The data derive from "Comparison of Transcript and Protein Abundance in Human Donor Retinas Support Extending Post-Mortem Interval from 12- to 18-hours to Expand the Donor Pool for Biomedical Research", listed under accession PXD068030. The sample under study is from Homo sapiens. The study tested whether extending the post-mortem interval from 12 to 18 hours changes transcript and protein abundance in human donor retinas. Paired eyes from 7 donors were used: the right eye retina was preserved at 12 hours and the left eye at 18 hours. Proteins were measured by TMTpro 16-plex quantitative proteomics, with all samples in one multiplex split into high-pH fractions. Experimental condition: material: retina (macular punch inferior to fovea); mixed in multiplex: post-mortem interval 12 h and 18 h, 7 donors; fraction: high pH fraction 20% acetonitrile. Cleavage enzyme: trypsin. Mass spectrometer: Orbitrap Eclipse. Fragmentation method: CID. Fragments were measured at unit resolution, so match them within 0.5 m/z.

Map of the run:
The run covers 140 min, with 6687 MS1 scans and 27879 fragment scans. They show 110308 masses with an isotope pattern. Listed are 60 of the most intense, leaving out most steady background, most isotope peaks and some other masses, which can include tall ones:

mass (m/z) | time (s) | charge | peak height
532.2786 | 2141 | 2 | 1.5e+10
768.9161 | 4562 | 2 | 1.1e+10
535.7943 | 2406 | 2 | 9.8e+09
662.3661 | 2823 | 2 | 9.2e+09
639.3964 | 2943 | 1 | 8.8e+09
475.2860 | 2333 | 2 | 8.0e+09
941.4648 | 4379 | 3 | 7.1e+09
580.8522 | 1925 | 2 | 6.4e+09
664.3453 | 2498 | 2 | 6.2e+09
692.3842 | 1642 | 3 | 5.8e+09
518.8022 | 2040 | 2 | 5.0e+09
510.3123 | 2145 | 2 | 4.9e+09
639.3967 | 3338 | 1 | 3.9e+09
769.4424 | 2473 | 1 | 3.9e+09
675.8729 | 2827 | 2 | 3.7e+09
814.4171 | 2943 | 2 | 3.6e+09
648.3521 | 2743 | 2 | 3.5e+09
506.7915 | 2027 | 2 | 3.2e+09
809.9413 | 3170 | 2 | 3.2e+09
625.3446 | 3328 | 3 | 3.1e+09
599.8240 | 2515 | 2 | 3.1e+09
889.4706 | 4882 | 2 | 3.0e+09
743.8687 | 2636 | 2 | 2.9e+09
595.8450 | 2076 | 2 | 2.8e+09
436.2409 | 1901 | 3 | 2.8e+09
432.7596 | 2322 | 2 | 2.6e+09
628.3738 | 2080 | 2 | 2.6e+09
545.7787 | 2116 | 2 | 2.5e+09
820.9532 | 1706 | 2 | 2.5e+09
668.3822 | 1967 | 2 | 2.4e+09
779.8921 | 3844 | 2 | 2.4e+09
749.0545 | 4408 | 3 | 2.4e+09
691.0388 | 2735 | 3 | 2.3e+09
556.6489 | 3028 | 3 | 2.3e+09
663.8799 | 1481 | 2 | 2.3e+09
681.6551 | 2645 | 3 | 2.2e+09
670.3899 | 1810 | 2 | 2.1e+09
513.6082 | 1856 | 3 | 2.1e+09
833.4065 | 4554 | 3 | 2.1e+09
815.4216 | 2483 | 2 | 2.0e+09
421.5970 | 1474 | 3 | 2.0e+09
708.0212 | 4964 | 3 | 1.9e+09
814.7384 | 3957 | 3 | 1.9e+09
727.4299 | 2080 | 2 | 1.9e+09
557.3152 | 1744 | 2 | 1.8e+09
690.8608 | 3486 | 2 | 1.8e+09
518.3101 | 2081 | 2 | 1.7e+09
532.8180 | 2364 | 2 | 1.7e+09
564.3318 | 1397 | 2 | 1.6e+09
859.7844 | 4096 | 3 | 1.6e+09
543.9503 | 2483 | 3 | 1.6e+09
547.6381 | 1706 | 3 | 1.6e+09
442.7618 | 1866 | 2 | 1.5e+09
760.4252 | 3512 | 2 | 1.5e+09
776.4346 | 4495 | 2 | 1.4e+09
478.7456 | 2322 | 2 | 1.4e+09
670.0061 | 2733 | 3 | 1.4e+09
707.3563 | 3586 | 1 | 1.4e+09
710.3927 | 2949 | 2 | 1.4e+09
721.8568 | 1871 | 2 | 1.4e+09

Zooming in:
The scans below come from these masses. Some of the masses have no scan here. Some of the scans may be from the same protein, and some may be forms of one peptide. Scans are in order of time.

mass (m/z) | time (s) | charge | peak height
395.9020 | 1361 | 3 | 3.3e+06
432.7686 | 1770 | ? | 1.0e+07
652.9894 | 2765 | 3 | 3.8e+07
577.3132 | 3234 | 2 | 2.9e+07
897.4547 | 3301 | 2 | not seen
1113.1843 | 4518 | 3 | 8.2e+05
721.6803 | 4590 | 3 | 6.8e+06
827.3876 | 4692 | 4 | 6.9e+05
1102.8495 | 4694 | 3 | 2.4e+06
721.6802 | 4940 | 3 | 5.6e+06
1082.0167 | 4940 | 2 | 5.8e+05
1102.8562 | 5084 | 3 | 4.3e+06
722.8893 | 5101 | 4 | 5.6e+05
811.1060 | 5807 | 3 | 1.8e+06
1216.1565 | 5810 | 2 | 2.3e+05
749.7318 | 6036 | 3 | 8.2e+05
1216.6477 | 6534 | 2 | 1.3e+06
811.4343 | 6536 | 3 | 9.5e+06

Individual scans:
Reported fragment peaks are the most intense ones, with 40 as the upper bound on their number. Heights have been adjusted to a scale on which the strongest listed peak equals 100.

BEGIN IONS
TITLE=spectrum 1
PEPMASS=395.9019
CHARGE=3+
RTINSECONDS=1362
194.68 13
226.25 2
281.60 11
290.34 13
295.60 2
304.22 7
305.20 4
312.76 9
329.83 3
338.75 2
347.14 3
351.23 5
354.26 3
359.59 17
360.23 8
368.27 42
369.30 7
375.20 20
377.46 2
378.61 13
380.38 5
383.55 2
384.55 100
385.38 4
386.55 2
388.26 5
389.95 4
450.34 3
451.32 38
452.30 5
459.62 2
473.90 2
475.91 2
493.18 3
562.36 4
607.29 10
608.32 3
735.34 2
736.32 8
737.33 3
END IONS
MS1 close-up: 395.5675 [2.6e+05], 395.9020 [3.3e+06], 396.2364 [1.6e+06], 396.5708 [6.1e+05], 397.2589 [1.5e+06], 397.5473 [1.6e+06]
Suggested sequence: LHELNQK[TMTpro], high, 90%
From: Spectrin alpha chain, non-erythrocytic 1 (SPTAN1, Q13813)
Explained peaks: {"368.27": "b6++", "451.32": "y1+", "359.59": "b6-H2O++ or b6-NH3++", "290.34": "y2++", "607.29": "b5+", "304.22": "b5++", "452.30": "y1+ isotope", "380.38": "b3+", "562.36": "y2-NH3+", "493.18": "b4+", "608.32": "b5+ isotope", "735.34": "b6+"}

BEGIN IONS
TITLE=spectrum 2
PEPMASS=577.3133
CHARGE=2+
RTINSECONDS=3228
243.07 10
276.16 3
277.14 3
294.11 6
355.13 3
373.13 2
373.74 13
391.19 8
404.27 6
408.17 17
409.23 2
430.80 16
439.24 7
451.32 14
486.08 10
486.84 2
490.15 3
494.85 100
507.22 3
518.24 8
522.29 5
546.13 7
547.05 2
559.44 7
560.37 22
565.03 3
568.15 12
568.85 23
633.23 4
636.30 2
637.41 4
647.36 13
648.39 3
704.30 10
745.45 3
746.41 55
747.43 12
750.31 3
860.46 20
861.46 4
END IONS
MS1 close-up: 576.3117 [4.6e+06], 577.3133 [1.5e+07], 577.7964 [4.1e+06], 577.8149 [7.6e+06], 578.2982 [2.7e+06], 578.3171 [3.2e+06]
Suggested sequence: [TMTpro]-VNEVNQF, very high, 99%
From: Spectrin alpha chain, non-erythrocytic 1 (SPTAN1, Q13813)
Explained peaks: {"746.41": "b4+", "860.46": "b5+", "408.17": "y3+", "647.36": "b3+", "568.15": "precursor-H2O++", "747.43": "b4+ isotope", "391.19": "y3-NH3+", "518.24": "b2+", "404.27": "b1+", "294.11": "y2+", "861.46": "b5+ isotope", "276.16": "y2-H2O+", "507.22": "y4+", "648.39": "b3+ isotope", "750.31": "y6+", "409.23": "y3+ isotope", "636.30": "y5+"}

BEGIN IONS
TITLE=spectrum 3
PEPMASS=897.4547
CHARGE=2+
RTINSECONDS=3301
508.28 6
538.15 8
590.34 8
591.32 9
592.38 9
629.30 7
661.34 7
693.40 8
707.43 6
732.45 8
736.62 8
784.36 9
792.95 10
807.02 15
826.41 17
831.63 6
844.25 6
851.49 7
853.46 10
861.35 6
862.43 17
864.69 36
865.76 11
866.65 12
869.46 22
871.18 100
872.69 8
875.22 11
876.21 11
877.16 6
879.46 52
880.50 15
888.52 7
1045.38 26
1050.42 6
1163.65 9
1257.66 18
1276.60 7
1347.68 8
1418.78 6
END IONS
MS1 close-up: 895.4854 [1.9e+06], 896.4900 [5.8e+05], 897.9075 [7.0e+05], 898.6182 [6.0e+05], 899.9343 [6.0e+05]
Suggested sequence: [TMTpro]-SADESGQALLAAGHY, moderate, 80%
From: Spectrin alpha chain, non-erythrocytic 1 (SPTAN1, Q13813), if the peptide is right
Explained peaks: {"807.02": "b14++", "1163.65": "b9+", "1347.68": "b11+", "888.52": "precursor-H2O++", "851.49": "b6+", "1276.60": "b10+", "707.43": "b4+", "1050.42": "b8+", "1418.78": "b12+"}

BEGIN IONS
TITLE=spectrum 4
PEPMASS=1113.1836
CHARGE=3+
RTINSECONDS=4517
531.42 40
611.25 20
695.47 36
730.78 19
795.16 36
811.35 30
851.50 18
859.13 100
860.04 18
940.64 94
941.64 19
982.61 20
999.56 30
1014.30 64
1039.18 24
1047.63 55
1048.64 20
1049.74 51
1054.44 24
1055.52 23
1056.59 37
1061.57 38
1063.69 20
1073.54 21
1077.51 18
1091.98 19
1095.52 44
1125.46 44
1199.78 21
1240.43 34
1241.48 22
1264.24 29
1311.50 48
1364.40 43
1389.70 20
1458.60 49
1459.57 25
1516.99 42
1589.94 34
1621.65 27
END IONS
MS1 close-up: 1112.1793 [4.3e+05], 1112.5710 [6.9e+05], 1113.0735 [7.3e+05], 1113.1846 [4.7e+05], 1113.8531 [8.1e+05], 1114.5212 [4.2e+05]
Suggested sequence: [TMTpro]-RQDLEDSLQAQQYFADANEAESW[Dioxidation]MR, moderate, 70% or [TMTpro]-RQDLEDSLQAQQYFADANEAESWM[Dioxidation]R, very low, 15%
The fragments leave the site open.
From: Spectrin alpha chain, non-erythrocytic 1 (SPTAN1, Q13813)
Explained peaks, assuming the first: {"859.13": "b12++", "940.64": "b13++", "1014.30": "b14++", "1049.74": "b15++", "1458.60": "y12+", "1311.50": "y11+", "1095.52": "y18++", "1125.46": "y9+", "1364.40": "b21++", "1516.99": "b23++", "531.42": "b6++", "1061.57": "b6+", "795.16": "b11++", "695.47": "b9++", "1240.43": "y10+", "811.35": "y6+", "1264.24": "b19++", "1621.65": "y13+", "1459.57": "y12+ isotope", "1054.44": "y8+", "1039.18": "y17++", "1241.48": "y10+ isotope", "1199.78": "b18++", "1389.70": "b9+", "611.25": "y4+", "730.78": "b10++"}

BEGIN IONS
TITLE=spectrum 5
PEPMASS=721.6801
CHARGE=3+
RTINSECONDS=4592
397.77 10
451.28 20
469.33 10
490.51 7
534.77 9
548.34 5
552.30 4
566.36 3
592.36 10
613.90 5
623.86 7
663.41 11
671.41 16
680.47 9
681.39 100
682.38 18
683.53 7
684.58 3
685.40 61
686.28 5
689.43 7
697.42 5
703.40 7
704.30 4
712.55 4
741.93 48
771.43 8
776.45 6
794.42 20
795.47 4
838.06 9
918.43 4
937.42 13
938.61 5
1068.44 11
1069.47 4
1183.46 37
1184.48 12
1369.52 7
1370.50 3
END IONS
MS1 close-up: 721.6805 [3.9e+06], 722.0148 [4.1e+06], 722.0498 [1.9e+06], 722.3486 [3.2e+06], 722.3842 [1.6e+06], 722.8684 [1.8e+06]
Suggested sequence: [TMTpro]-EC[Carbamidomethyl]EDVMDWIN[Deamidated]DK[TMTpro], very high, 99%
From: Spectrin alpha chain, non-erythrocytic 1 (SPTAN1, Q13813)
Explained peaks: {"681.39": "y3+", "685.40": "b8++", "741.93": "b9++", "1183.46": "b7+", "451.28": "y1+", "794.42": "y4+", "682.38": "y3+ isotope", "937.42": "b5+", "1184.48": "b7+ isotope", "663.41": "y8++ or y3-H2O+", "1068.44": "b6+", "469.33": "b5++", "397.77": "y4++", "592.36": "b7++", "534.77": "b6++", "1369.52": "b8+", "938.61": "b5+ isotope", "613.90": "y7++", "795.47": "y4+ isotope", "1069.47": "b6+ isotope", "566.36": "y2+", "1370.50": "b8+ isotope"}

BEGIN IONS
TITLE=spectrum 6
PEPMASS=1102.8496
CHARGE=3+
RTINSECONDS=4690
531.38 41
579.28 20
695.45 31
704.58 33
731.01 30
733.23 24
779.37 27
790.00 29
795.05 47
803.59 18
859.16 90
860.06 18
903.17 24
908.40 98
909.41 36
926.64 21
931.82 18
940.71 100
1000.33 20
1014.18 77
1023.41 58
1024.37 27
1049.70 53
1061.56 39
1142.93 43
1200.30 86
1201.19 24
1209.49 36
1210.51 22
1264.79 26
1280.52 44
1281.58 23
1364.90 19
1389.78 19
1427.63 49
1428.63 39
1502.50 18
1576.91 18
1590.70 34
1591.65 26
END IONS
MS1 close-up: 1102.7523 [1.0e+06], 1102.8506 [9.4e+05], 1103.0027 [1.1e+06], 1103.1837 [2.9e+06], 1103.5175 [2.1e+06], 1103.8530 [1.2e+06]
Suggested sequence: [TMTpro]-RQDLEDSLQAQQYFADAN[Deamidated]EAESWMR, very high, 98%
From: Spectrin alpha chain, non-erythrocytic 1 (SPTAN1, Q13813)
Explained peaks: {"940.71": "b13++", "908.40": "y7+", "859.16": "b12++", "1200.30": "b18++", "1014.18": "b14++", "1023.41": "y8+", "1049.70": "b15++", "1427.63": "y12+", "795.05": "b11++", "1280.52": "y11+", "1142.93": "b17++", "531.38": "b6++", "1061.56": "b6+", "1428.63": "y12+ isotope", "909.41": "y7+ isotope", "1209.49": "y10+", "1590.70": "y13+", "695.45": "b9++", "731.01": "b10++", "779.37": "y6+", "1024.37": "y8+ isotope", "1264.79": "b19++", "1591.65": "y13+ isotope", "1281.58": "y11+ isotope", "1210.51": "y10+ isotope", "579.28": "y4+", "1364.90": "b21++", "1389.78": "b9+", "931.82": "b13-H2O++ or b13-NH3++"}

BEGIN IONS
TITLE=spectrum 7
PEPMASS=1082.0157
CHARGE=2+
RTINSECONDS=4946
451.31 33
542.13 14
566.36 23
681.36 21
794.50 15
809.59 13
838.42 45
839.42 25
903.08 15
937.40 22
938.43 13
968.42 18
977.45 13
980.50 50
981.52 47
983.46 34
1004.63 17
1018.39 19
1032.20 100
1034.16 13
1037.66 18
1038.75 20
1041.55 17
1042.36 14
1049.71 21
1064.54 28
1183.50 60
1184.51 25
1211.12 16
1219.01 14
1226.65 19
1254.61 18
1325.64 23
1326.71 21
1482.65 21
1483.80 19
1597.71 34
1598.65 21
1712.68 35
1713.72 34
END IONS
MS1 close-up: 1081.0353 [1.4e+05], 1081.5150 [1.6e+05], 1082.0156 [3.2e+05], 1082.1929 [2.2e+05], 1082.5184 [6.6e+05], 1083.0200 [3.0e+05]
The same neutral mass as scan 5, in a different charge state, but 6 min later. Recurring here: that scan's b5+, b7+, y1+, y2+, y3+ and y4+.
Suggested sequence: [TMTpro]-EC[Carbamidomethyl]EDVMDWIN[Deamidated]DK[TMTpro], very high, 99%
From: Spectrin alpha chain, non-erythrocytic 1 (SPTAN1, Q13813)
Explained peaks: {"1183.50": "b7+", "980.50": "y5+", "838.42": "b4+", "1712.68": "b11+", "1713.72": "b11+ isotope", "1597.71": "b10+", "451.31": "y1+", "1184.51": "b7+ isotope", "839.42": "b4+ isotope", "566.36": "y2+", "1325.64": "y8+", "937.40": "b5+", "1598.65": "b10+ isotope", "681.36": "y3+", "1482.65": "b9+", "1326.71": "y8+ isotope", "1226.65": "y7+", "1483.80": "b9+ isotope", "794.50": "y4+", "938.43": "b5+ isotope"}

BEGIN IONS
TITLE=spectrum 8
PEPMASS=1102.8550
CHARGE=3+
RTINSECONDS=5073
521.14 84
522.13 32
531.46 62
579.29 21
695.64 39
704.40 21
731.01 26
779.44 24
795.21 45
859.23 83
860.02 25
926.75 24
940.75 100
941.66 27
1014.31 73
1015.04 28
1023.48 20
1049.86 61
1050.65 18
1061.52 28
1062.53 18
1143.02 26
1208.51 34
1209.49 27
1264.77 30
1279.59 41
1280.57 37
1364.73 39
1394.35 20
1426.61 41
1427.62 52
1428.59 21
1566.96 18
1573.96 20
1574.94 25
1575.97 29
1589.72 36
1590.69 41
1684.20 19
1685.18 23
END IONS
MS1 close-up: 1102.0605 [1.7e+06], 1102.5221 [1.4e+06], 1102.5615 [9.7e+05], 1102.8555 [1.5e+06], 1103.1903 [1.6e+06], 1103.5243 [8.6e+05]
The same precursor as scan 6, but 6 min later. Recurring here: that scan's b21++, y4+, y6+, y8+, y10+, y11+, y12+ and y13+.
Suggested sequence: [TMTpro]-RQDLEDSLQAQQYFADAN[Deamidated]EAESWMR, low, 50% or [TMTpro]-RQDLEDSLQAQQ[Deamidated]YFADANEAESWMR, very low, 35%
The fragments leave the site open.
From: Spectrin alpha chain, non-erythrocytic 1 (SPTAN1, Q13813)
Explained peaks, assuming the first: {"940.75": "b13++", "859.23": "b12++", "1014.31": "b14++", "531.46": "b6++", "1049.86": "b15++", "1427.62": "y12+", "795.21": "b11++", "1590.69": "y13+", "695.64": "b9++", "1364.73": "b21++", "1280.57": "y11+", "1264.77": "b19++", "1061.52": "b6+", "1209.49": "y10+", "731.01": "b10++", "1143.02": "b17++", "779.44": "y6+", "579.29": "y4+", "1428.59": "y12+ isotope", "704.40": "b3+", "1023.48": "y8+", "1062.53": "b6+ isotope", "1566.96": "b24++"}

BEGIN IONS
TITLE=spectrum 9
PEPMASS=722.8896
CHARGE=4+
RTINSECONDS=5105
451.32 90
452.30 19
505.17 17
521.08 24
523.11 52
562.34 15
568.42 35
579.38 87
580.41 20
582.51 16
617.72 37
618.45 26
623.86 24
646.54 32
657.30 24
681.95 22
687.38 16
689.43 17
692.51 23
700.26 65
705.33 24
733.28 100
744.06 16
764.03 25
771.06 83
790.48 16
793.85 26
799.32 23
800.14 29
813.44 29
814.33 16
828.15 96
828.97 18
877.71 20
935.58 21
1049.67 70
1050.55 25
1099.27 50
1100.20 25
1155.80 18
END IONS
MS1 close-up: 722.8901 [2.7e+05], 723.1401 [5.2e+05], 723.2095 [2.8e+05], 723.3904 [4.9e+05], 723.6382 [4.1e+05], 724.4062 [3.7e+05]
Suggested sequence: no peptide assigned

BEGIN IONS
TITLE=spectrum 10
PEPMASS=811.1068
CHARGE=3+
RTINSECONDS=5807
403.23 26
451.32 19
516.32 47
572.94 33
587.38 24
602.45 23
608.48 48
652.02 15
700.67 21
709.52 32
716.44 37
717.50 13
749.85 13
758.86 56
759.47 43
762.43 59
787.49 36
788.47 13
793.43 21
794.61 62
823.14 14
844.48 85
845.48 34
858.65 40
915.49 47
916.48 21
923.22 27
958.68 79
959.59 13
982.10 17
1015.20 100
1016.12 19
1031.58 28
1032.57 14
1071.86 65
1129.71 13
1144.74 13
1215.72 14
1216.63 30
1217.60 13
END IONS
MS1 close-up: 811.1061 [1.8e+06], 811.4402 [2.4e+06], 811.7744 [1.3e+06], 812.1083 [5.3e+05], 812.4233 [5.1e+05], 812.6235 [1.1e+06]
Suggested sequence: [TMTpro]-ALINADELASDVAGAEALLDR, very high, 99%
From: Spectrin alpha chain, non-erythrocytic 1 (SPTAN1, Q13813)
Explained peaks: {"1015.20": "b18++", "844.48": "y8+", "958.68": "b17++", "1071.86": "b19++", "794.61": "b13++", "758.86": "b12++", "608.48": "b9++ or y12++", "516.32": "y4+", "915.49": "y9+", "858.65": "b15++ or y17++", "716.44": "y6+ or b4+", "787.49": "y7+ or b5+", "845.48": "y8+ isotope", "709.52": "b11++", "1216.63": "y12+", "1031.58": "b7+", "923.22": "b16++", "403.23": "y3+", "587.38": "y5+", "602.45": "b3+", "700.67": "b11-H2O++ or y14++", "916.48": "y9+ isotope", "652.02": "b10++", "823.14": "b14++ or y16++", "1032.57": "b7+ isotope", "1215.72": "b9+", "1144.74": "b8+", "1217.60": "y12+ isotope", "749.85": "b12-H2O++"}

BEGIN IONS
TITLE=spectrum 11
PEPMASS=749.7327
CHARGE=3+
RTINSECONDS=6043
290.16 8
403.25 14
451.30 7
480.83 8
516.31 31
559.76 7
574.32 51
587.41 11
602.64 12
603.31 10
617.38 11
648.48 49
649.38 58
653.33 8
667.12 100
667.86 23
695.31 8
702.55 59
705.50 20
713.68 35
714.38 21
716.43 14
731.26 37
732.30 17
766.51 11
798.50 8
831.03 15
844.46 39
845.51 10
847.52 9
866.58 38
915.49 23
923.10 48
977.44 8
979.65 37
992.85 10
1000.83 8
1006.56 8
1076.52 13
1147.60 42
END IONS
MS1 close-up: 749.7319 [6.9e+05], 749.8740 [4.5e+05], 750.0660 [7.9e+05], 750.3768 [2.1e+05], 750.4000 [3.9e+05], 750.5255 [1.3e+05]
Compared with scan 10, the neutral mass is about 184.12 Da lighter. Shared peaks include that scan's y3+, y4+, y5+ and y8+. Moved by the same mass, divided by the ion's charge: scan 10's b7+ to 847.52 (b5+ here), b10++ to 559.76 (b8++ here), b11++ to 617.38 (b9++ here), b12++ to 667.12 (b10++ here), b13++ to 702.55 (b11++ here).
Suggested sequence: [TMTpro]-INADELASDVAGAEALLDR, high, 90%
From: Spectrin alpha chain, non-erythrocytic 1 (SPTAN1, Q13813)
Explained peaks: {"667.12": "b10++", "702.55": "b11++", "923.10": "b16++", "844.46": "y8+", "866.58": "b15++", "731.26": "b12++", "979.65": "b17++", "516.31": "y4+", "915.49": "y9+ or y18++", "831.03": "b14++", "403.25": "y3+", "716.43": "y6+", "617.38": "b9++", "766.51": "b13++", "587.41": "y5+", "603.31": "b3+", "845.51": "y8+ isotope", "847.52": "b5+", "480.83": "b6++", "290.16": "y2+", "559.76": "b8++"}

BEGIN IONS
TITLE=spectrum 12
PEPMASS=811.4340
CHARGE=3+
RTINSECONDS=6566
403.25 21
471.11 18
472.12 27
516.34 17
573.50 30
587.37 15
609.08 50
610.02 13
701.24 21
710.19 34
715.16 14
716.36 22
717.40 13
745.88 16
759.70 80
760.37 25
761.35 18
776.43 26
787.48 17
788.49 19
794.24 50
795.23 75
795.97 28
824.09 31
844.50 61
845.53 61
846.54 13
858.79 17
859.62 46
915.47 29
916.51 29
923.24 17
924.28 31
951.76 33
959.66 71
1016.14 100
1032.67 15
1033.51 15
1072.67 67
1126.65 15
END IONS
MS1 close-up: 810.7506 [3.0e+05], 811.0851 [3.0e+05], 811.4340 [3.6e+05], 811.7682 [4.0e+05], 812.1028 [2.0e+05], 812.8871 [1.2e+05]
Against scan 10, this peptide measures about 0.98 Da heavier. Shared peaks include that scan's y3+, y4+, y5+, y8+ and y9+.
Suggested sequence: [TMTpro]-ALIN[Deamidated]ADELASDVAGAEALLDR, high, 95%
From: Spectrin alpha chain, non-erythrocytic 1 (SPTAN1, Q13813)
Explained peaks: {"759.70": "b12++", "795.23": "b13++", "844.50": "y8+", "609.08": "y12++", "710.19": "b11++", "915.47": "y9+", "716.36": "y6+", "403.25": "y3+", "788.49": "b5+", "858.79": "y17++ or b15++", "516.34": "y4+", "787.48": "y7+", "587.37": "y5+", "1032.67": "b7+"}

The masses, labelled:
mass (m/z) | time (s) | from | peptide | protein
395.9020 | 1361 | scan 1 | LHELNQK[TMTpro] | SPTAN1
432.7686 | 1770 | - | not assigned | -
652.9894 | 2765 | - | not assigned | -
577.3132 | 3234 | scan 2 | [TMTpro]-VNEVNQF | SPTAN1
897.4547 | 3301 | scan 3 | [TMTpro]-SADESGQALLAAGHY (uncertain) | SPTAN1, if the peptide is right
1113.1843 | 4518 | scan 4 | [TMTpro]-RQDLEDSLQAQQYFADANEAESW[Dioxidation]MR (site uncertain) | SPTAN1
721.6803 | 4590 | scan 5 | [TMTpro]-EC[Carbamidomethyl]EDVMDWIN[Deamidated]DK[TMTpro] | SPTAN1
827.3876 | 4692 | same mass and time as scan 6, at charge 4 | [TMTpro]-RQDLEDSLQAQQYFADAN[Deamidated]EAESWMR | SPTAN1
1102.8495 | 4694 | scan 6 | [TMTpro]-RQDLEDSLQAQQYFADAN[Deamidated]EAESWMR | SPTAN1
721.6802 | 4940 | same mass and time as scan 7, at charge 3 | [TMTpro]-EC[Carbamidomethyl]EDVMDWIN[Deamidated]DK[TMTpro] | SPTAN1
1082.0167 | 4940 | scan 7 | [TMTpro]-EC[Carbamidomethyl]EDVMDWIN[Deamidated]DK[TMTpro] | SPTAN1
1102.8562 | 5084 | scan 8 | [TMTpro]-RQDLEDSLQAQQYFADAN[Deamidated]EAESWMR (site uncertain) | SPTAN1
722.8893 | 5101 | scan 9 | not assigned | -
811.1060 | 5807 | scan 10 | [TMTpro]-ALINADELASDVAGAEALLDR | SPTAN1
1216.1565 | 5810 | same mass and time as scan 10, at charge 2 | [TMTpro]-ALINADELASDVAGAEALLDR | SPTAN1
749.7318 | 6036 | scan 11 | [TMTpro]-INADELASDVAGAEALLDR | SPTAN1
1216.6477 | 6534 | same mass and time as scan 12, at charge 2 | [TMTpro]-ALIN[Deamidated]ADELASDVAGAEALLDR | SPTAN1
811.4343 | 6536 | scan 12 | [TMTpro]-ALIN[Deamidated]ADELASDVAGAEALLDR | SPTAN1

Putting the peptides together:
- Scans 1, 2, 4, 5, 6, 7, 8, 10, 11 and 12: 6 peptides of Spectrin alpha chain, non-erythrocytic 1 (SPTAN1, Q13813). These scans cover residues 157-168, 205-211, 382-402, 865-871 and 883-907 of its 2472 residues. Scan 3 may belong here too.